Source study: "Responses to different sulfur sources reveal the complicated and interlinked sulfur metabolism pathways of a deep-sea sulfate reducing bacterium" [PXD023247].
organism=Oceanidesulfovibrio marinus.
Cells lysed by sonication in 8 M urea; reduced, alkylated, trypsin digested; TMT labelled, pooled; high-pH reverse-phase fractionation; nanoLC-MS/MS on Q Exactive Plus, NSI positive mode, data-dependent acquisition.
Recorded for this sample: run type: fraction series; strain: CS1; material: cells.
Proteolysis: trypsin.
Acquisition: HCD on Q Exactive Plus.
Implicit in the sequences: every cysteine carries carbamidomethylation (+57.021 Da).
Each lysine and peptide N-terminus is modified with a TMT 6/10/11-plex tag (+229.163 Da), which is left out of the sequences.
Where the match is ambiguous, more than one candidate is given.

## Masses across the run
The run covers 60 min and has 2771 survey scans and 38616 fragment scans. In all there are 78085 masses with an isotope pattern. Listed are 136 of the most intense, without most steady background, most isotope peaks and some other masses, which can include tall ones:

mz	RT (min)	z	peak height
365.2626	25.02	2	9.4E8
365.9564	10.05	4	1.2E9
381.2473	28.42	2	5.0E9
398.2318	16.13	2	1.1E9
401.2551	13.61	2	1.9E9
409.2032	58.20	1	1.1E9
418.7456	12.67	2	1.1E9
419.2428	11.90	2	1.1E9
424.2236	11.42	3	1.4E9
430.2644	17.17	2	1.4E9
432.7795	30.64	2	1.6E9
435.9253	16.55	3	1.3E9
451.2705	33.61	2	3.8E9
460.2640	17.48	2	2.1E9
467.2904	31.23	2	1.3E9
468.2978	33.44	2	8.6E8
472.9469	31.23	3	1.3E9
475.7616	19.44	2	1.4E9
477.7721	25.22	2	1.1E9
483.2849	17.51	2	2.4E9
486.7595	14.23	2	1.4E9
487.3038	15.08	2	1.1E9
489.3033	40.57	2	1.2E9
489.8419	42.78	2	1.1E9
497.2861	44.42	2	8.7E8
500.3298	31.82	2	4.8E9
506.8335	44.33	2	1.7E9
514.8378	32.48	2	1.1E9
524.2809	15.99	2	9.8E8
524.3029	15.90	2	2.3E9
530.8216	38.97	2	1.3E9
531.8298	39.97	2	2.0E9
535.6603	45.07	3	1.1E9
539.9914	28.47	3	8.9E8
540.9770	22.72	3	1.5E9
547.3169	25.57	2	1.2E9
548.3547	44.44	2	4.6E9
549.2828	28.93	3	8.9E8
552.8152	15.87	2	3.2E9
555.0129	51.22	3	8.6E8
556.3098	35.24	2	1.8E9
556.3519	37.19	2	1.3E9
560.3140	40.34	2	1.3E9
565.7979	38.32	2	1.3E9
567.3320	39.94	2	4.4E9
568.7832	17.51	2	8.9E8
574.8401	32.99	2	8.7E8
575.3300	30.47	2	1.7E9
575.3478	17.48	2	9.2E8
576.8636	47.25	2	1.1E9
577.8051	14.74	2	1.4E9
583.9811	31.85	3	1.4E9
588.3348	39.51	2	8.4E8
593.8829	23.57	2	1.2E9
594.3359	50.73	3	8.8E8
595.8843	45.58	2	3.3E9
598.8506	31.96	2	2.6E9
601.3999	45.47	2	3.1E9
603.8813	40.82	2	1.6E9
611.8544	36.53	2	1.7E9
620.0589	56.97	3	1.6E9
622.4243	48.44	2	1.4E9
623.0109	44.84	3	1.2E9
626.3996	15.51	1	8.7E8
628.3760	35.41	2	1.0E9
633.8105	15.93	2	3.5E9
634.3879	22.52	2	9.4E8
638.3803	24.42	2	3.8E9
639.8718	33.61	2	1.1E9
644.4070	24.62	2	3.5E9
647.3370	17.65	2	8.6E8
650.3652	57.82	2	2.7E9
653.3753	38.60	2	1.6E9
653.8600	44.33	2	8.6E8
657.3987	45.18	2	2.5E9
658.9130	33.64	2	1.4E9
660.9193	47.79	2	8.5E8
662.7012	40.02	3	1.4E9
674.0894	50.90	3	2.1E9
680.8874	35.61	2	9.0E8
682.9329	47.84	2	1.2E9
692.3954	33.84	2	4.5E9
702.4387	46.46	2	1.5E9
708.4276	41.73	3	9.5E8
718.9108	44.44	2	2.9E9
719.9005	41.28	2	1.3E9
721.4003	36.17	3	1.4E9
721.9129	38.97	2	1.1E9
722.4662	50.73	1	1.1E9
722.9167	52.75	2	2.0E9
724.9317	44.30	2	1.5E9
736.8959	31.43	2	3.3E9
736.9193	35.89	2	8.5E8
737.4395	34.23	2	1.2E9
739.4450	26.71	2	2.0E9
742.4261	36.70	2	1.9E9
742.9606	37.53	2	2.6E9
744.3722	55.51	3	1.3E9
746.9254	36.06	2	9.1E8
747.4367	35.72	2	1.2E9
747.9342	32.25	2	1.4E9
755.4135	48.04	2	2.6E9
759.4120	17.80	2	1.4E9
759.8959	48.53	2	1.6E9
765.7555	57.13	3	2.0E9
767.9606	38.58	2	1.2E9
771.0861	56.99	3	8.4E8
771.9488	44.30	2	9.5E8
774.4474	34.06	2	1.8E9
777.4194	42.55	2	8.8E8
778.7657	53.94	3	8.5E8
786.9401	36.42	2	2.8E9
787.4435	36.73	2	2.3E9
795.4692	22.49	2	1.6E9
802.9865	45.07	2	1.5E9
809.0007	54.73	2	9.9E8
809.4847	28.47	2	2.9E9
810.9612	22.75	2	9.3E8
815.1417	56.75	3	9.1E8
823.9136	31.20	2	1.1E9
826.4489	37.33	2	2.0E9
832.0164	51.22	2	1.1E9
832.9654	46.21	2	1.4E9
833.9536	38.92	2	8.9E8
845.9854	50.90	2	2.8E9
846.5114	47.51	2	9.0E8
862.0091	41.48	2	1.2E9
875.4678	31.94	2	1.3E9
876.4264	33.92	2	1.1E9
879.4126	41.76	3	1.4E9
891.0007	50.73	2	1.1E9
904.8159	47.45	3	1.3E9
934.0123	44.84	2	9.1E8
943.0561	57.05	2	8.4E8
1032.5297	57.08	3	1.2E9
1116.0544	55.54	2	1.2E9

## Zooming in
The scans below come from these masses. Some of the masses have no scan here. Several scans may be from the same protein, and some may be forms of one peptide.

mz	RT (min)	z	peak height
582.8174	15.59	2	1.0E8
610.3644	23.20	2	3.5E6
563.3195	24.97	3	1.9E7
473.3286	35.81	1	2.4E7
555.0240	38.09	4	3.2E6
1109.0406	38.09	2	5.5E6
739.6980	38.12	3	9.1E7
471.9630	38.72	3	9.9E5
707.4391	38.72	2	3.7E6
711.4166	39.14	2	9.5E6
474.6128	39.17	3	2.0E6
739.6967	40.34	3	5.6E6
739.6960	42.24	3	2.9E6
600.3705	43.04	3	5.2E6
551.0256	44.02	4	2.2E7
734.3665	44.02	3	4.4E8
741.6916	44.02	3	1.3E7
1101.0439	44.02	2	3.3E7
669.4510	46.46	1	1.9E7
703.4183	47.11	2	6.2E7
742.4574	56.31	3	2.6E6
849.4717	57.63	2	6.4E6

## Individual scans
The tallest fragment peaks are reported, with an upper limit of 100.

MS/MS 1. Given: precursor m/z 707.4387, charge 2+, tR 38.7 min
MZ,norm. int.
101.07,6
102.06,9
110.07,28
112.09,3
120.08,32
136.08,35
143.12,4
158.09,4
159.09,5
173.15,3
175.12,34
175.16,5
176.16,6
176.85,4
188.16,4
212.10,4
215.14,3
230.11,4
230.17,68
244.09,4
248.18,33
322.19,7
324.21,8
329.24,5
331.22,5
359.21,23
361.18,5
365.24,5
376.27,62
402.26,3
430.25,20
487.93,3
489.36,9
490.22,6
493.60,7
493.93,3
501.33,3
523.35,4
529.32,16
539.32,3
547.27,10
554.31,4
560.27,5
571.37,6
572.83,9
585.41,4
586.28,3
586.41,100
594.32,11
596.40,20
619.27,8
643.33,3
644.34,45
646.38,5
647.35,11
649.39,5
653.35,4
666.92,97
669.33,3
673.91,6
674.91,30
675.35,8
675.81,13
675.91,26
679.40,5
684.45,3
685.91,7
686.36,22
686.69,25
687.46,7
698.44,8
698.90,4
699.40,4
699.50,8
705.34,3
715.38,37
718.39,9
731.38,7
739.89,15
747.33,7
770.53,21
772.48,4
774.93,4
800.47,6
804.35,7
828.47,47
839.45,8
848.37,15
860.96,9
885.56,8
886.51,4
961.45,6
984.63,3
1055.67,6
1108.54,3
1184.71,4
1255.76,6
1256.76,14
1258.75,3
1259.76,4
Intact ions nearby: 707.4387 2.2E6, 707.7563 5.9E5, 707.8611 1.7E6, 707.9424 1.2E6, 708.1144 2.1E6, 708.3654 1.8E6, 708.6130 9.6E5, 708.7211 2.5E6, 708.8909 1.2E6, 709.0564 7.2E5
Leading candidate: EAVDAIPLK
Posterior probability: 0.99
Source protein: C4-dicarboxylate ABC transporter (DQK91_02275, A0A6P1ZQB6)
Peak assignments: 586.41: y3; 230.17: cleaved tag; 376.27: y1; 828.47: b6; 644.34: b4; 715.38: b5; 359.21: b1; 770.53: y5; 430.25: b2; 529.32: b3; 102.06: immonium E; 489.36: y2; 885.56: y6; 699.50: y4; 698.44: precursor-H2O^2; 1055.67: y8; 800.47: a6; 331.22: a1; 402.26: a2; 501.33: a3; 984.63: y7

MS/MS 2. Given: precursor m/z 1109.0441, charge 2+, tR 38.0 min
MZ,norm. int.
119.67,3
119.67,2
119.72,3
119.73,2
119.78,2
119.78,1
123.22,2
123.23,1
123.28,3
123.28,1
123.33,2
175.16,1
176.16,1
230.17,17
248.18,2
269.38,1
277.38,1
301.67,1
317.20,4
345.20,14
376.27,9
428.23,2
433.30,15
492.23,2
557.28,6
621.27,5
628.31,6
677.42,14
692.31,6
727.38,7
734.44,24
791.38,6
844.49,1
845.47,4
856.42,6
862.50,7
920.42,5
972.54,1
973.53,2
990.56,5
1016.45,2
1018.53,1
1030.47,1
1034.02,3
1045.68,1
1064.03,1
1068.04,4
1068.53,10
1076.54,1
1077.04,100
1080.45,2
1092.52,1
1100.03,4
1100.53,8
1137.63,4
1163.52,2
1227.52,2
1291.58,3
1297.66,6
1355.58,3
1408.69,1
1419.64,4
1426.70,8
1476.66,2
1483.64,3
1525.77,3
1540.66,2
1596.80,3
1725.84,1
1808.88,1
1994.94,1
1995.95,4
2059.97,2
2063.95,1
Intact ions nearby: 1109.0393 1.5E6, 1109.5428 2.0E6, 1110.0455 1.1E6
Leading candidate: DM(+15.99)EAVECFQQGPFGK
Posterior probability: 0.99
Source protein: C4-dicarboxylate ABC transporter (DQK91_02275, A0A6P1ZQB6)
Peak assignments: 1077.04: precursor-CH4SO^2; 734.44: y5; 230.17: cleaved tag; 433.30: y2; 345.20: b1; 677.42: y4; 376.27: y1; 1100.53: precursor-NH3^2; 1426.70: y10; 862.50: y6; 727.38: b5-CH4SO; 1297.66: y9; 791.38: b5; 628.31: b4-CH4SO; 692.31: b4; 557.28: b3-CH4SO; 856.42: b6-CH4SO; 990.56: y7; 920.42: b6; 621.27: b3; 1419.64: b10-CH4SO; 845.47: y6-NH3; 1100.03: precursor-H2O^2; 1137.63: y8; 317.20: a1; 1596.80: y12; 1291.58: b9-CH4SO; 1483.64: b10; 1525.77: y11; 1355.58: b9; 1016.45: b7-CH4SO; 1163.52: b8-CH4SO; 1080.45: b7; 973.53: y7-NH3; 492.23: b2; 1227.52: b8; 428.23: b2-CH4SO; 1540.66: b11; 1476.66: b11-CH4SO; 1808.88: y14-CH4SO; 1725.84: y13; 1408.69: y10-H2O

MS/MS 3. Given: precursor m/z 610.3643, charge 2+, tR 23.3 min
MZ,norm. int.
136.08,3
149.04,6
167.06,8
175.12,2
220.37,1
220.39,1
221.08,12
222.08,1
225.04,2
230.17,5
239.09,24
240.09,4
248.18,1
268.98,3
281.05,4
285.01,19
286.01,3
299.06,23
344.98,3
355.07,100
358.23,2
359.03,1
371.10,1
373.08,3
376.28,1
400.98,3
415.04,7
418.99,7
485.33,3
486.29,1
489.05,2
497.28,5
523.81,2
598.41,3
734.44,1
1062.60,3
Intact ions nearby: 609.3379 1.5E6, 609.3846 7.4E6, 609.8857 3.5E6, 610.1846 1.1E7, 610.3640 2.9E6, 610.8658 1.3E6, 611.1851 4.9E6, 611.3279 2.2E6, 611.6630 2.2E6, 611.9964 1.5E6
Leading candidate: no peptide assigned

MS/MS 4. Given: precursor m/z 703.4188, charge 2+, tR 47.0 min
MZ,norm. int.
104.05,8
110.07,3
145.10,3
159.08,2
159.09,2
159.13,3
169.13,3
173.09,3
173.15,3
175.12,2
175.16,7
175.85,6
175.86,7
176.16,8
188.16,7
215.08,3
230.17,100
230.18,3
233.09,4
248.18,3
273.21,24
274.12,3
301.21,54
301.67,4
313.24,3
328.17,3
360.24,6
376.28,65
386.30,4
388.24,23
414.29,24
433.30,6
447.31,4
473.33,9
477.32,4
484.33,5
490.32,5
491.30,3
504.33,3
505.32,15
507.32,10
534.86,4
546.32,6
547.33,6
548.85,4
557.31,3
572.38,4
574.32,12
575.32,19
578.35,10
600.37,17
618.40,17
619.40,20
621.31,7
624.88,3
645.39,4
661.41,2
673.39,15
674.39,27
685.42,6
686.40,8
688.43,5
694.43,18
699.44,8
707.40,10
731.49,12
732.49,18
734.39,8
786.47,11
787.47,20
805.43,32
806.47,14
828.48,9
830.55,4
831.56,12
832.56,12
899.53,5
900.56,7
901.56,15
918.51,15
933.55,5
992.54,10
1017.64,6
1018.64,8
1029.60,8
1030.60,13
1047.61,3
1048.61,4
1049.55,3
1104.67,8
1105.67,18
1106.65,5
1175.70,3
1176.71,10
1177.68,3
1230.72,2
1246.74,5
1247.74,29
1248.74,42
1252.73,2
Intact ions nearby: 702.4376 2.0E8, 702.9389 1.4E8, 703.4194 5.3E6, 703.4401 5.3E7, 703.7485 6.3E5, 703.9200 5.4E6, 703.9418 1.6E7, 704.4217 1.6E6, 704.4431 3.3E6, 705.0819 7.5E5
Leading candidate: ALWVEAMK
Posterior probability: 0.99
Source protein: C4-dicarboxylate ABC transporter (DQK91_02275, A0A6P1ZQB6)
Peak assignments: 230.17: cleaved tag; 376.28: y1; 301.21: b1; 414.29: b2; 273.21: a1; 600.37: b3; 806.47: y5; 578.35: y3; 707.40: y4; 507.32: y2; 992.54: y6; 828.48: b5; 699.44: b4; 104.05: immonium M; 572.38: a3; 386.30: a2; 159.09: immonium W

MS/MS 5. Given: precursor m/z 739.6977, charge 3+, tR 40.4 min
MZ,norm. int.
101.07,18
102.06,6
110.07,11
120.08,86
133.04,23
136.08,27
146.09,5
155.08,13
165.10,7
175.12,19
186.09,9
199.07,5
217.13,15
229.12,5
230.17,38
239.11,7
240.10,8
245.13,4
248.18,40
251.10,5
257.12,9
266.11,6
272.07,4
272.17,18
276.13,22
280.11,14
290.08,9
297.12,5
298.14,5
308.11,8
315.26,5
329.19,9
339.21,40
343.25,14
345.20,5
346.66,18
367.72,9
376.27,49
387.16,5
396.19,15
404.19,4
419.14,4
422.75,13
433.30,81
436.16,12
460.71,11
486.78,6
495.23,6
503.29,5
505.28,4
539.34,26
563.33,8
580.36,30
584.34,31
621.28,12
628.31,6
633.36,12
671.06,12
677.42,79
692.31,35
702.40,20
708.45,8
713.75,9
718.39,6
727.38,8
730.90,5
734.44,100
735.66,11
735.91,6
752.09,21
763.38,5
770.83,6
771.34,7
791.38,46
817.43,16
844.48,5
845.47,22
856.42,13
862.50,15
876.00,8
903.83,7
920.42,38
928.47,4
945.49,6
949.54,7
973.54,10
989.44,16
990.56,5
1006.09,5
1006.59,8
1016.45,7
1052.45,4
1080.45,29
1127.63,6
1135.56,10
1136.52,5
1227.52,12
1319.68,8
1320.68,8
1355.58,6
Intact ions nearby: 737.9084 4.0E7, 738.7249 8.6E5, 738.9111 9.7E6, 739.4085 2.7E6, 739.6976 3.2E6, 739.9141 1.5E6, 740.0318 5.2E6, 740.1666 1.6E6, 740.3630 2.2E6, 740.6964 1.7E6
Same neutral mass as scan 2, in a different charge state, but 2 min later. The peaks in common include scan 2's b8, b9, y1, y2, y4, y5, y6 and y7.
Leading candidate: DM(+15.99)EAVECFQQGPFGK
Posterior probability: 0.99
Source protein: C4-dicarboxylate ABC transporter (DQK91_02275, A0A6P1ZQB6)
Peak assignments: 734.44: y5; 120.08: immonium F; 433.30: y2; 677.42: y4; 376.27: y1; 791.38: b5; 339.21: y4^2; 920.42: b6; 230.17: cleaved tag; 692.31: b4; 580.36: y3; 1080.45: b7; 133.04: immonium C(cam); 845.47: y6-NH3; 276.13: int. FQ; 101.07: immonium Q; 862.50: y6; 217.13: int. PF-CO; 280.11: int. CF-CO; 856.42: b6-CH4SO; 155.08: int. GP; 621.28: b3; 436.16: int. CFQ; 1227.52: b8; 973.54: y7-NH3; 257.12: int. QQ; 367.72: y5^2; 186.09: int. QG; 290.08: int. EC; 727.38: b5-CH4SO; 308.11: int. CF; 1016.45: b7-CH4SO; 1355.58: b9; 102.06: immonium E; 628.31: b4-CH4SO; 763.38: y11^2; 229.12: int. VE; 345.20: b1; 990.56: y7; 245.13: int. PF; 272.07: int. EC-H2O; 404.19: int. FQQ; 1052.45: a7

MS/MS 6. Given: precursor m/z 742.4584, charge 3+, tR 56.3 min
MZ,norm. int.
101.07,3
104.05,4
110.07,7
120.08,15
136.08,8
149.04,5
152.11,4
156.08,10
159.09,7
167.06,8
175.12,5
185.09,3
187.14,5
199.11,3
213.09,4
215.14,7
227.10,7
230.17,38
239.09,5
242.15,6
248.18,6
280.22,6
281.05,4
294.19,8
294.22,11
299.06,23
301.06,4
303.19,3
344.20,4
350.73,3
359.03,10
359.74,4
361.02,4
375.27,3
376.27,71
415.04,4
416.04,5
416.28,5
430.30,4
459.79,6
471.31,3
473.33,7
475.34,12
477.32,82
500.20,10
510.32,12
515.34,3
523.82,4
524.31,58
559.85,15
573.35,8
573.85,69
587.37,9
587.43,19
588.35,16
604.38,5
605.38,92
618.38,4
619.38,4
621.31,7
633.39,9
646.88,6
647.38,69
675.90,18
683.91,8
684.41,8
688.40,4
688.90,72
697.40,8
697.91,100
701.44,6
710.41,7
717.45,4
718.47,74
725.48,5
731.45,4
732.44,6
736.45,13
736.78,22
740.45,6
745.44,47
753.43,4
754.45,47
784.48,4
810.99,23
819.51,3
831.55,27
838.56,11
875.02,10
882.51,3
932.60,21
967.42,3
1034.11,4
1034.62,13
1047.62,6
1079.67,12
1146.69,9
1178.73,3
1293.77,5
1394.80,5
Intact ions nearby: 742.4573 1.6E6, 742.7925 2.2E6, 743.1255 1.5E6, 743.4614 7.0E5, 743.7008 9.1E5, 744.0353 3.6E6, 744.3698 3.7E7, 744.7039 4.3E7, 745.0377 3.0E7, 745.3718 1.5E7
Leading candidate: KPFSEVFTLLQTK
Posterior probability: 0.99
Source protein: C4-dicarboxylate ABC transporter (DQK91_02275, A0A6P1ZQB6)
Peak assignments: 697.91: b8^2; 605.38: y3; 477.32: y2; 718.47: y4; 688.90: b8-H2O^2; 376.27: y1; 573.85: b6^2; 647.38: b7^2; 524.31: b5^2; 745.44: b9-H2O^2; 754.45: b9^2; 230.17: cleaved tag; 831.55: b3; 810.99: b10^2; 736.78: precursor-NH3^3; 932.60: y6; 587.43: b1; 588.35: y3-NH3; 120.08: immonium F; 736.45: precursor-H2O^3; 1079.67: y7; 294.22: b1^2; 875.02: b11^2; 587.37: y3-H2O; 1146.69: b6; 294.19: y3-H2O^2; 215.14: int. TL; 701.44: y4-NH3; 1047.62: b5; 242.15: int. LQ; 459.79: b4^2; 1293.77: b7; 1394.80: b8; 416.28: b3^2; 187.14: int. TL-CO; 359.74: y4^2; 350.73: y4-H2O^2; 101.07: immonium Q; 303.19: y3^2; 1178.73: y8

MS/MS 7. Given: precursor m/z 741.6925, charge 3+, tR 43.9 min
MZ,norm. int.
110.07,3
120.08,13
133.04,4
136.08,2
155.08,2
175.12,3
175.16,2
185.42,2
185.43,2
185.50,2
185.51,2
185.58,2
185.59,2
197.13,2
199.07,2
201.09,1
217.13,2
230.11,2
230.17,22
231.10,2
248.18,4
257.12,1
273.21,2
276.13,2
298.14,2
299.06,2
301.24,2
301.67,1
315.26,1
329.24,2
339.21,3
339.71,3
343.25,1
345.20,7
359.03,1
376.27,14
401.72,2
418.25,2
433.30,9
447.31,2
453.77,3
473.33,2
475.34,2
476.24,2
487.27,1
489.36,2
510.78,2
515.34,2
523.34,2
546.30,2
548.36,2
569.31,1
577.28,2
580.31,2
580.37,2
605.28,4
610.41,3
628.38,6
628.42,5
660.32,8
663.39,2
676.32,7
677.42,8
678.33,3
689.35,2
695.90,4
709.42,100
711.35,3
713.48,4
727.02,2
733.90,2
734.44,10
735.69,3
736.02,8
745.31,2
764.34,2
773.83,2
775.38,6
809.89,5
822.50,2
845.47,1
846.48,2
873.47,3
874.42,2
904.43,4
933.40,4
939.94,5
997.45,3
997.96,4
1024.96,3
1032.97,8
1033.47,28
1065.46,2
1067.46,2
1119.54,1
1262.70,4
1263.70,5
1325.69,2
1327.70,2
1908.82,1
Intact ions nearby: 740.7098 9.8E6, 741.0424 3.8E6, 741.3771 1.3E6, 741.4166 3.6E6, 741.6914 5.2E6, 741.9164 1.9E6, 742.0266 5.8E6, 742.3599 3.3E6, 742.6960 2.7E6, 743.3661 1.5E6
Leading candidate: no confident match

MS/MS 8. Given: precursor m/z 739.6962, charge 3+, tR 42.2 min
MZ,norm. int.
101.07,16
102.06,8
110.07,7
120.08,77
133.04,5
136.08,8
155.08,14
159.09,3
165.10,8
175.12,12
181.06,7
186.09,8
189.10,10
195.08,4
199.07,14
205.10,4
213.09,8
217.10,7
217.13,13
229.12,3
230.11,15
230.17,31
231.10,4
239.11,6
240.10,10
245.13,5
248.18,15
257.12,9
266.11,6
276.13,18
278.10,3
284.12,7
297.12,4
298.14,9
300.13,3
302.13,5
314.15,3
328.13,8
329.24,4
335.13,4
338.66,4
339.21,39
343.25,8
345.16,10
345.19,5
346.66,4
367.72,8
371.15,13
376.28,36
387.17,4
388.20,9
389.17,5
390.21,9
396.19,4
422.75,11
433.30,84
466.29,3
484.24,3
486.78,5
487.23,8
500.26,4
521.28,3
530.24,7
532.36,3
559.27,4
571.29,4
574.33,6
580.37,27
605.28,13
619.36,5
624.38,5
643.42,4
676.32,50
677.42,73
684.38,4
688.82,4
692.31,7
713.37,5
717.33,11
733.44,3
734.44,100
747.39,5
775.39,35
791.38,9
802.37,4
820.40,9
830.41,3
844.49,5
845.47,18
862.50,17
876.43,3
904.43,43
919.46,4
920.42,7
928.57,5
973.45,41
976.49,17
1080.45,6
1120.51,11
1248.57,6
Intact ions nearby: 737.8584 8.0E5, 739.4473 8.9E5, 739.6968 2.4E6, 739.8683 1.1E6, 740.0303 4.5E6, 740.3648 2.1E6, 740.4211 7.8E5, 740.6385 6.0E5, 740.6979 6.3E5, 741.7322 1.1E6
Same precursor as scan 5, but 2 min later. Shared peaks include scan 5's y1, y2, y3, y4, y4^2, y5, y5^2 and y6.
Leading candidate: DM(+15.99)EAVECFQQGPFGK
Posterior probability: 0.99
Source protein: C4-dicarboxylate ABC transporter (DQK91_02275, A0A6P1ZQB6)
Peak assignments: 734.44: y5; 433.30: y2; 120.08: immonium F; 677.42: y4; 339.21: y4^2; 376.28: y1; 230.17: cleaved tag; 580.37: y3; 276.13: int. FQ; 845.47: y6-NH3; 862.50: y6; 101.07: immonium Q; 155.08: int. GP; 217.13: int. PF-CO; 791.38: b5; 257.12: int. QQ; 367.72: y5^2; 102.06: immonium E; 186.09: int. QG; 692.31: b4; 920.42: b6; 1080.45: b7; 133.04: immonium C(cam); 345.19: b1; 245.13: int. PF; 205.10: int. FG; 229.12: int. VE; 314.15: int. QQG

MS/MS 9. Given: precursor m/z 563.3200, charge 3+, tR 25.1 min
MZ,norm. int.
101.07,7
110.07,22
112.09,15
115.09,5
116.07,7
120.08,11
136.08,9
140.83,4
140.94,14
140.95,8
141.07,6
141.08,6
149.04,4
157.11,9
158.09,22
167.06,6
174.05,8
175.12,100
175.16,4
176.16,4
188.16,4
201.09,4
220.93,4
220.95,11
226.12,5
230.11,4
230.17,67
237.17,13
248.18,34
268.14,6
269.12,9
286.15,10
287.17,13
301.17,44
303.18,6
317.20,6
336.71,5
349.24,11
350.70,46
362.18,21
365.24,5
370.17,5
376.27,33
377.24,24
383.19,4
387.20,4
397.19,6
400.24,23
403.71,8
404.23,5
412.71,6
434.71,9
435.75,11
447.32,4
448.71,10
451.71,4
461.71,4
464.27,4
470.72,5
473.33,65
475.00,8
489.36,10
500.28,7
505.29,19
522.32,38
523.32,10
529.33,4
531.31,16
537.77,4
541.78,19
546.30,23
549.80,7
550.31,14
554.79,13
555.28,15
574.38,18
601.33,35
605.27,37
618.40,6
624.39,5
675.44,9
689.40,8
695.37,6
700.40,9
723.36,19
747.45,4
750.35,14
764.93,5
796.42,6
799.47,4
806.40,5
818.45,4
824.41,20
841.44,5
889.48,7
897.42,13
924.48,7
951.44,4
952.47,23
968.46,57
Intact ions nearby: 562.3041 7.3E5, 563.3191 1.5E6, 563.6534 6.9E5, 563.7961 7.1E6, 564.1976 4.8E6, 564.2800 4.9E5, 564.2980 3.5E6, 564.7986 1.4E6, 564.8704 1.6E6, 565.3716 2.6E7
Leading candidate: FSHVVAEN(+0.98)TPK
Posterior probability: 0.99
Source protein: C4-dicarboxylate ABC transporter (DQK91_02275, A0A6P1ZQB6)
Peak assignments: 230.17: cleaved tag; 473.33: y2; 350.70: b4^2; 301.17: b3^2; 601.33: b3; 376.27: y1; 377.24: b1; 400.24: b5^2; 110.07: immonium H; 574.38: y3; 237.17: y2^2; 349.24: a1; 435.75: b6^2; 120.08: immonium F; 700.40: b4; 689.40: y4; 889.48: y6; 500.28: b7^2; 818.45: y5; 464.27: b2; 799.47: b5

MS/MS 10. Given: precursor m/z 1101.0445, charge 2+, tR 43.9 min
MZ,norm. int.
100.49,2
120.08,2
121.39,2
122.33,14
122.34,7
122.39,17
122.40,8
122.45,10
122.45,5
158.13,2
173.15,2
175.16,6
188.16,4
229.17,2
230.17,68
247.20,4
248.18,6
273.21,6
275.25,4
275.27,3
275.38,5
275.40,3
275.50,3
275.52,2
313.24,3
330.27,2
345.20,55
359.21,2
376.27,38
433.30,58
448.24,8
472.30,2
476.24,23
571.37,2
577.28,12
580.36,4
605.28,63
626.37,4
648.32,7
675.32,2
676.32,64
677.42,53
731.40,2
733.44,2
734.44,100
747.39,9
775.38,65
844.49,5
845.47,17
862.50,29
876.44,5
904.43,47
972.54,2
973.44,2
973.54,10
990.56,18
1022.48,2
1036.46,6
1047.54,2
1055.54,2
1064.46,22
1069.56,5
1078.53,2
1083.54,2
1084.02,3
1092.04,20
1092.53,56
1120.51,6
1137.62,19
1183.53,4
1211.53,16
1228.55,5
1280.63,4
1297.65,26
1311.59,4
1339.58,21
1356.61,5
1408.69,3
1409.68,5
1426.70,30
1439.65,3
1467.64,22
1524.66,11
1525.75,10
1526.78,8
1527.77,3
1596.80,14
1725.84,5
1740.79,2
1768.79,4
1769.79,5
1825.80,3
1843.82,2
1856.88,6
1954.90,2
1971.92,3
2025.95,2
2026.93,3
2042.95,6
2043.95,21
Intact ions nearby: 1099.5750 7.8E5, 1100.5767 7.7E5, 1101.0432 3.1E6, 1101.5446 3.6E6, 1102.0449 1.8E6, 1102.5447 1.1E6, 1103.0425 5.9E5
Relative to scan 8, this peptide measures about 15.99 Da lighter. Recurring here: scan 8's b1, y1, y2, y3, y4, y5 and y6. Shifted by that mass: that scan's b4 to 676.32, b5 to 775.38, b6 to 904.43, b7 to 1064.46.
Leading candidate: DMEAVECFQQGPFGK
Posterior probability: 0.99
Source protein: C4-dicarboxylate ABC transporter (DQK91_02275, A0A6P1ZQB6)
Peak assignments: 734.44: y5; 230.17: cleaved tag; 775.38: b5; 676.32: b4; 605.28: b3; 433.30: y2; 1092.53: precursor-NH3^2; 345.20: b1; 677.42: y4; 904.43: b6; 376.27: y1; 1426.70: y10; 862.50: y6; 1297.65: y9; 476.24: b2; 1467.64: b10; 1064.46: b7; 1339.58: b9; 1092.04: precursor-H2O^2; 1137.62: y8; 990.56: y7; 845.47: y6-NH3; 1211.53: b8; 1596.80: y12; 577.28: a3; 1524.66: b11; 1525.75: y11; 973.54: y7-NH3; 747.39: a5; 448.24: a2; 648.32: a4; 1856.88: y14; 1036.46: a7; 1769.79: b13 isotope; 1725.84: y13; 876.44: a6; 1768.79: b13; 1183.53: a8; 580.36: y3; 1311.59: a9; 1280.63: y9-NH3; 1439.65: a10; 1408.69: y10-H2O; 1825.80: b14; 120.08: immonium F; 1740.79: a13

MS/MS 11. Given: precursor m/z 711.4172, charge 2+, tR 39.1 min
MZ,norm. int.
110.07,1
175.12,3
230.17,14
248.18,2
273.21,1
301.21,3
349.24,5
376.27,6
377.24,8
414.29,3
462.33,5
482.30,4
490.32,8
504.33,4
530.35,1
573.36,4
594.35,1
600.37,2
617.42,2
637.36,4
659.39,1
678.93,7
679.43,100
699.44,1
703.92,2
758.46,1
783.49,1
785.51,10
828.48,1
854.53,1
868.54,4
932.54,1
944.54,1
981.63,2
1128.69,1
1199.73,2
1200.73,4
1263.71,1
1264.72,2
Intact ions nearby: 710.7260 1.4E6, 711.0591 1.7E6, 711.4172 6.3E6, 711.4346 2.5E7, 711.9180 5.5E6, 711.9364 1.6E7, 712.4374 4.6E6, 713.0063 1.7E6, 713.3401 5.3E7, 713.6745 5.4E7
Relative to scan 4, this peptide measures about 16.00 Da heavier. Recurring here: that scan's b1, b2, b3, b4, b5 and y1. Moved by the same mass: that scan's y3 to 594.35.
Leading candidate: ALWVEAM(+15.99)K
Posterior probability: 0.85
Alternative assignments: another sequence or form (0.15)
Source protein: C4-dicarboxylate ABC transporter (DQK91_02275, A0A6P1ZQB6)
Peak assignments: 230.17: cleaved tag; 376.27: y1; 301.21: b1; 414.29: b2; 600.37: b3; 699.44: b4; 659.39: y4-CH4SO; 758.46: y5-CH4SO; 944.54: y6-CH4SO; 273.21: a1; 530.35: y3-CH4SO; 828.48: b5; 594.35: y3

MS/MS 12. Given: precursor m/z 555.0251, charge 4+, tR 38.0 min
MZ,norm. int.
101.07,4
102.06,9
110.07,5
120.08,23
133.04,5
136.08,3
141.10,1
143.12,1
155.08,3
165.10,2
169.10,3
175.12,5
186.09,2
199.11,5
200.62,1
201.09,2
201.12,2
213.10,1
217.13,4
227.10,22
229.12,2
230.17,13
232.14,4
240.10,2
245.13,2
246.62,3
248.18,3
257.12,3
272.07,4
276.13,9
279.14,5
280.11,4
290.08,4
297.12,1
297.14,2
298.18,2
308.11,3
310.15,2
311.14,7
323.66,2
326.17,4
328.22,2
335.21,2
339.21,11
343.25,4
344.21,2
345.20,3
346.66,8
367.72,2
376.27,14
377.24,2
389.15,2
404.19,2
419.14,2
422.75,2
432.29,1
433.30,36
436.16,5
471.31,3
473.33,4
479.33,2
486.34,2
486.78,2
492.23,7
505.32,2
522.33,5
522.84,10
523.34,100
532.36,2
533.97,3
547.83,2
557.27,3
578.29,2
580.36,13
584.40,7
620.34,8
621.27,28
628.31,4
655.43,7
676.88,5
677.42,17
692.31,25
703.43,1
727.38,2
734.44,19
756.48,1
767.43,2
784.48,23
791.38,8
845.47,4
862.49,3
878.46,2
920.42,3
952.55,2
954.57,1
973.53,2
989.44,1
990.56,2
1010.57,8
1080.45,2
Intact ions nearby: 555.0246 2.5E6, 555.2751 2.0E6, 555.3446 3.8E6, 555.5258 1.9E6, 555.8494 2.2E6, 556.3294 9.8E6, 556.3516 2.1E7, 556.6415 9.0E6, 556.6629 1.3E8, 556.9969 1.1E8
Same neutral mass as scan 5, at another charge, but 2 min earlier. Recurring here: that scan's y2, y3, y4, y4^2, y5, y5^2, y6 and y7.
Leading candidate: DM(+15.99)EAVECFQQGPFGK
Posterior probability: 0.99
Source protein: C4-dicarboxylate ABC transporter (DQK91_02275, A0A6P1ZQB6)
Peak assignments: 433.30: y2; 621.27: b3; 692.31: b4; 120.08: immonium F; 734.44: y5; 677.42: y4; 376.27: y1; 230.17: cleaved tag; 580.36: y3; 339.21: y4^2; 102.06: immonium E; 791.38: b5; 492.23: b2; 133.04: immonium C(cam); 436.16: int. CFQ; 845.47: y6-NH3; 628.31: b4-CH4SO; 101.07: immonium Q; 862.49: y6; 557.27: b3-CH4SO; 345.20: b1; 920.42: b6; 727.38: b5-CH4SO; 367.72: y5^2; 389.15: int. VEC; 990.56: y7; 973.53: y7-NH3; 404.19: int. FQQ; 1080.45: b7

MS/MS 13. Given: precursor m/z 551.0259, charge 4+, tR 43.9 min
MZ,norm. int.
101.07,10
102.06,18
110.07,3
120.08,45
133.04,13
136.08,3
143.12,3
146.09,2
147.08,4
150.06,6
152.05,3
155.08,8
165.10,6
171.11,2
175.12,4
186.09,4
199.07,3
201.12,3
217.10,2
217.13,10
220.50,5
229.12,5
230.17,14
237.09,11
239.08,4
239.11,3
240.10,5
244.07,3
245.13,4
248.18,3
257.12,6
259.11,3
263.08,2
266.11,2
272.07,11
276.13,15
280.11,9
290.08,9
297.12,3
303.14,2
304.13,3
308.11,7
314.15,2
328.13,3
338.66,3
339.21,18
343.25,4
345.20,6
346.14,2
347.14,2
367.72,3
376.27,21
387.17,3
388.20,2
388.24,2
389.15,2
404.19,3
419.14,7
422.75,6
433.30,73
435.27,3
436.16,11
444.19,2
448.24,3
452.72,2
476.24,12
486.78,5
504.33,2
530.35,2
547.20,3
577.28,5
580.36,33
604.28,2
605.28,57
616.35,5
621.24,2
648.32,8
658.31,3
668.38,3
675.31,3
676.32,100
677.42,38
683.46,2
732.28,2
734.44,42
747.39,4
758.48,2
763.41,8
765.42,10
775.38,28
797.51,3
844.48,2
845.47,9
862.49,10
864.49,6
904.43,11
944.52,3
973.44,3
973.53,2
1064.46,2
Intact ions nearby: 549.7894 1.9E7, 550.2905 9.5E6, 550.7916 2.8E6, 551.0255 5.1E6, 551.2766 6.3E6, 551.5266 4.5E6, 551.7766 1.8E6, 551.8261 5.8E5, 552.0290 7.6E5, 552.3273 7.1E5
Same neutral mass as scan 10, at another charge and at about the same time. Shared peaks include that scan's b6, b7, y1, y2, y3, y4, y5 and y6.
Leading candidate: DMEAVECFQQGPFGK
Posterior probability: 0.99
Source protein: C4-dicarboxylate ABC transporter (DQK91_02275, A0A6P1ZQB6)
Peak assignments: 676.32: b4; 433.30: y2; 605.28: b3; 120.08: immonium F; 734.44: y5; 677.42: y4; 580.36: y3; 775.38: b5; 376.27: y1; 339.21: y4^2; 102.06: immonium E; 276.13: int. FQ; 230.17: cleaved tag; 133.04: immonium C(cam); 476.24: b2; 904.43: b6; 436.16: int. CFQ; 272.07: int. EC-H2O; 862.49: y6; 101.07: immonium Q; 217.13: int. PF-CO; 280.11: int. CF-CO; 845.47: y6-NH3; 290.08: int. EC; 648.32: a4; 155.08: int. GP; 308.11: int. CF; 345.20: b1; 257.12: int. QQ; 577.28: a3; 229.12: int. VE; 747.39: a5; 186.09: int. QG; 245.13: int. PF; 404.19: int. FQQ; 367.72: y5^2; 143.12: int. AV-CO; 201.12: int. VE-CO; 448.24: a2; 658.31: b4-H2O; 389.15: int. VEC; 973.53: y7-NH3; 1064.46: b7; 314.15: int. QQG; 171.11: int. AV

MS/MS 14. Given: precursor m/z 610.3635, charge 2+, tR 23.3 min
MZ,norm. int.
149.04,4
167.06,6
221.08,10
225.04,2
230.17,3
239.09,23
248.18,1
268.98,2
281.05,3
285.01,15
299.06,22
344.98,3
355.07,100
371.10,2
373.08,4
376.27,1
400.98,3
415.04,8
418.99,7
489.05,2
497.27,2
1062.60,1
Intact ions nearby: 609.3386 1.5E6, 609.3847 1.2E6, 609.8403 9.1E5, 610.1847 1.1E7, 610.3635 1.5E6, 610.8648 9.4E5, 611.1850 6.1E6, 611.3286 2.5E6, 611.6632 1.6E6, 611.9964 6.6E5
Leading candidate: QQGPFGK
Posterior probability: 0.45
Alternative assignments: another sequence or form (0.55)
Source protein: C4-dicarboxylate ABC transporter (DQK91_02275, A0A6P1ZQB6), if the peptide is right
Peak assignments: 230.17: cleaved tag; 376.27: y1

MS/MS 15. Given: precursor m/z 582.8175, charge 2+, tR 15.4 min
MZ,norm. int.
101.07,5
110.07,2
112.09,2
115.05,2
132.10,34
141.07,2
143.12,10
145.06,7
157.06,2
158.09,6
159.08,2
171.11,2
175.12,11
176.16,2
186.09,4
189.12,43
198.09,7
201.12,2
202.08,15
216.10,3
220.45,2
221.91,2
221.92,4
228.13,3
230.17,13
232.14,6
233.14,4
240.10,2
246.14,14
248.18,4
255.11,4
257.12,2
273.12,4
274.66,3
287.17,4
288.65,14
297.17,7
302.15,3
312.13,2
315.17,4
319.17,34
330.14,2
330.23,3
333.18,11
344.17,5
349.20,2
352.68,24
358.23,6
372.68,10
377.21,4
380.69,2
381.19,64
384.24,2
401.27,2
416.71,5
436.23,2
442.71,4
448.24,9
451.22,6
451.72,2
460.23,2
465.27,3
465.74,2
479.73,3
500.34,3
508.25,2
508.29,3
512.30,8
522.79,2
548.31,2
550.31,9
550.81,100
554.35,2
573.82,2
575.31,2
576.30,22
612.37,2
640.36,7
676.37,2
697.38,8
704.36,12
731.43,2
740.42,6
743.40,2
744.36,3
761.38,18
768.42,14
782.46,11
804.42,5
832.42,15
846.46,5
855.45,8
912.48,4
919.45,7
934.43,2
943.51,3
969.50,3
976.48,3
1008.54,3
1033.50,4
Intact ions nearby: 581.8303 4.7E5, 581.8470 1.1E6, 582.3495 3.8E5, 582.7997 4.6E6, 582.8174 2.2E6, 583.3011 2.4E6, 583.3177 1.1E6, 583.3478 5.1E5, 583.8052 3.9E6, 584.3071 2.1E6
Leading candidate: QM(+15.99)IIDSGR
Posterior probability: 0.90
Source protein: C4-dicarboxylate ABC transporter (DQK91_02275, A0A6P1ZQB6)
Peak assignments: 550.81: precursor-CH4SO^2; 319.17: y3; 230.17: cleaved tag; 175.12: y1; 782.46: b5-CH4SO; 232.14: y2; 158.09: y1-NH3; 358.23: b1; 846.46: b5; 101.07: immonium Q; 330.23: a1; 302.15: y3-NH3; 743.40: y7-CH4SO; 112.09: immonium R-NH3; 554.35: b3-CH4SO; 731.43: b4

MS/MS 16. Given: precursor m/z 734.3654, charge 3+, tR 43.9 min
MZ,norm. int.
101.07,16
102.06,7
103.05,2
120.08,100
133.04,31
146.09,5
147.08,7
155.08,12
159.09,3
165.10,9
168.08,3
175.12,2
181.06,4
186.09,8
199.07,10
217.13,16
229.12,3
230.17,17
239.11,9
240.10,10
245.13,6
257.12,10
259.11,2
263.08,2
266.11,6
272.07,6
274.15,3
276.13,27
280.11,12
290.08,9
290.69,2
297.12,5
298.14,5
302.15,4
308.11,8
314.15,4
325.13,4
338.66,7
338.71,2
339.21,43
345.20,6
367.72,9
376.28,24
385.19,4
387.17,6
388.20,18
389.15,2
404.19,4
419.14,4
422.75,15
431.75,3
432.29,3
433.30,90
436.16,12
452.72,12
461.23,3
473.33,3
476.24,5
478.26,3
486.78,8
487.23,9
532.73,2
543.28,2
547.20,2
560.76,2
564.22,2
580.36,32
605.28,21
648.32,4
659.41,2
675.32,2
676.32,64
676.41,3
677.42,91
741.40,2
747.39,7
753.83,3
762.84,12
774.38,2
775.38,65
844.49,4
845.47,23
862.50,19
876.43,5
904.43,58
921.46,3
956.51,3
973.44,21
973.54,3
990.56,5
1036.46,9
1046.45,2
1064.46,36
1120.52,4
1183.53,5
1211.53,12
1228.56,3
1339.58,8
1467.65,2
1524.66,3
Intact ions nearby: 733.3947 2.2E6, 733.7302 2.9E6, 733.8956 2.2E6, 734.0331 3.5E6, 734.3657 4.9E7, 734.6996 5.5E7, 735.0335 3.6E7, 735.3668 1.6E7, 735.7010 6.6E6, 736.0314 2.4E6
Same neutral mass as scan 10, at another charge and at about the same time. Recurring here: scan 10's b10, b11, y1, y2, y3, y4, y6 and y7.
Leading candidate: DMEAVECFQQGPFGK
Posterior probability: 0.99
Source protein: C4-dicarboxylate ABC transporter (DQK91_02275, A0A6P1ZQB6)
Peak assignments: 120.08: immonium F; 677.42: y4; 433.30: y2; 775.38: b5; 676.32: b4; 904.43: b6; 339.21: y4^2; 1064.46: b7; 580.36: y3; 133.04: immonium C(cam); 276.13: int. FQ; 376.28: y1; 845.47: y6-NH3; 605.28: b3; 862.50: y6; 230.17: cleaved tag; 101.07: immonium Q; 217.13: int. PF-CO; 155.08: int. GP; 436.16: int. CFQ; 1211.53: b8; 280.11: int. CF-CO; 257.12: int. QQ; 367.72: y5^2; 1036.46: a7; 290.08: int. EC; 308.11: int. CF; 186.09: int. QG; 1339.58: b9; 102.06: immonium E; 747.39: a5; 345.20: b1; 245.13: int. PF; 272.07: int. EC-H2O; 476.24: b2; 990.56: y7; 876.43: a6; 1183.53: a8; 314.15: int. QQG; 648.32: a4; 302.15: int. GPF; 404.19: int. FQQ; 973.54: y7-NH3; 229.12: int. VE; 1524.66: b11; 431.75: y6^2; 564.22: int. CFQQ; 1467.65: b10; 659.41: y4-H2O; 1046.45: b7-H2O; 290.69: y3^2; 389.15: int. VEC

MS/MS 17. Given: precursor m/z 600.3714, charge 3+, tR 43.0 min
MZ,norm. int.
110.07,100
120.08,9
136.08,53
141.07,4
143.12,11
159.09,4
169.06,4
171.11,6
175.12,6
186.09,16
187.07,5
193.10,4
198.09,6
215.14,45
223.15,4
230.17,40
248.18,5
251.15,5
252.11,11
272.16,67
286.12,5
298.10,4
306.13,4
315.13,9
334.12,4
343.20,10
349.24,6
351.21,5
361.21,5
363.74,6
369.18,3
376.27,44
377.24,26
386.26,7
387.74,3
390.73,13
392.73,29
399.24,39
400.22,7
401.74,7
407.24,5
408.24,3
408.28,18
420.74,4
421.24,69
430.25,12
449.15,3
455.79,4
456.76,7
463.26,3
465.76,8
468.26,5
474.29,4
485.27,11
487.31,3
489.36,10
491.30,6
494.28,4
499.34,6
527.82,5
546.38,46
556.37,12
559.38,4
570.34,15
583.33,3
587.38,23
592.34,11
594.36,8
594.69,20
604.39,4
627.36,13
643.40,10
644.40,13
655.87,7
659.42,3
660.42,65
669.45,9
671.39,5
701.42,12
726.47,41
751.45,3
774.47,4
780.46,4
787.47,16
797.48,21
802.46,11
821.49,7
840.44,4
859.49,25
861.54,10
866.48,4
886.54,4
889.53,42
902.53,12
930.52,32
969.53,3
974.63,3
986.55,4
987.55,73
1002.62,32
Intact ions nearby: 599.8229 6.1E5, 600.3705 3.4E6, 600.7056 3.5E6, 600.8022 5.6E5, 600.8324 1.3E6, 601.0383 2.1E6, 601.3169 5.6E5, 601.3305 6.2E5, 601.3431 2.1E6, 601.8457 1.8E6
Leading candidate: GVLGLGYLHNGLK
Posterior probability: 0.99
Source protein: C4-dicarboxylate ABC transporter (DQK91_02275, A0A6P1ZQB6)
Peak assignments: 110.07: immonium H; 660.42: y4; 136.08: immonium Y; 546.38: y3; 376.27: y1; 889.53: b7; 726.47: b6; 230.17: cleaved tag; 399.24: y5^2; 1002.62: b8; 797.48: y5; 594.69: precursor-NH3^3; 570.34: b9^2; 390.73: y5-NH3^2; 627.36: b10^2; 556.37: b4; 252.11: int. HN; 143.12: int. LG-CO; 643.40: y4-NH3; 489.36: y2; 861.54: a7; 669.45: b5; 594.36: precursor-H2O^3; 386.26: b2; 655.87: b11^2; 171.11: int. LG; 499.34: b3; 251.15: int. LH; 455.79: y6^2; 780.46: y5-NH3; 223.15: int. LH-CO

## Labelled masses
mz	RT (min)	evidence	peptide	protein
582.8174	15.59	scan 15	QM(+15.99)IIDSGR	C4-dicarboxylate ABC transporter (A0A6P1ZQB6)
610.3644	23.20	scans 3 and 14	QQGPFGK (only a guess)	C4-dicarboxylate ABC transporter (A0A6P1ZQB6), if the peptide is right
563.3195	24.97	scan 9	FSHVVAEN(+0.98)TPK	C4-dicarboxylate ABC transporter (A0A6P1ZQB6)
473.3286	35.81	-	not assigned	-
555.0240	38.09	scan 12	DM(+15.99)EAVECFQQGPFGK	C4-dicarboxylate ABC transporter (A0A6P1ZQB6)
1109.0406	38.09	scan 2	DM(+15.99)EAVECFQQGPFGK	C4-dicarboxylate ABC transporter (A0A6P1ZQB6)
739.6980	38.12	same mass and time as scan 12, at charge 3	DM(+15.99)EAVECFQQGPFGK	C4-dicarboxylate ABC transporter (A0A6P1ZQB6)
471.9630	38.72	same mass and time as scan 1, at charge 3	EAVDAIPLK	C4-dicarboxylate ABC transporter (A0A6P1ZQB6)
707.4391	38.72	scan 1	EAVDAIPLK	C4-dicarboxylate ABC transporter (A0A6P1ZQB6)
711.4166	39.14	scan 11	ALWVEAM(+15.99)K	C4-dicarboxylate ABC transporter (A0A6P1ZQB6)
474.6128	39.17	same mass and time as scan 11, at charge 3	ALWVEAM(+15.99)K	C4-dicarboxylate ABC transporter (A0A6P1ZQB6)
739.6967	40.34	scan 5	DM(+15.99)EAVECFQQGPFGK	C4-dicarboxylate ABC transporter (A0A6P1ZQB6)
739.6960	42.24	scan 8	DM(+15.99)EAVECFQQGPFGK	C4-dicarboxylate ABC transporter (A0A6P1ZQB6)
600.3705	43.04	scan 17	GVLGLGYLHNGLK	C4-dicarboxylate ABC transporter (A0A6P1ZQB6)
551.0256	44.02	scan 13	DMEAVECFQQGPFGK	C4-dicarboxylate ABC transporter (A0A6P1ZQB6)
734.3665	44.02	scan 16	DMEAVECFQQGPFGK	C4-dicarboxylate ABC transporter (A0A6P1ZQB6)
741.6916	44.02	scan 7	not assigned	-
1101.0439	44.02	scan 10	DMEAVECFQQGPFGK	C4-dicarboxylate ABC transporter (A0A6P1ZQB6)
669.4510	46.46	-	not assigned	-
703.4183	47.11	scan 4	ALWVEAMK	C4-dicarboxylate ABC transporter (A0A6P1ZQB6)
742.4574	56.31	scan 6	KPFSEVFTLLQTK	C4-dicarboxylate ABC transporter (A0A6P1ZQB6)
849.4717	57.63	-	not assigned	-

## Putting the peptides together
- Scans 1, 2, 4, 5, 6, 8, 9, 10, 11, 12, 13, 15, 16 and 17: 7 peptides of C4-dicarboxylate ABC transporter (DQK91_02275, A0A6P1ZQB6). These scans cover residues 32-42, 114-128, 138-150, 182-203, 281-288 and 300-307 of its 330 residues. Scan 14 may belong here too.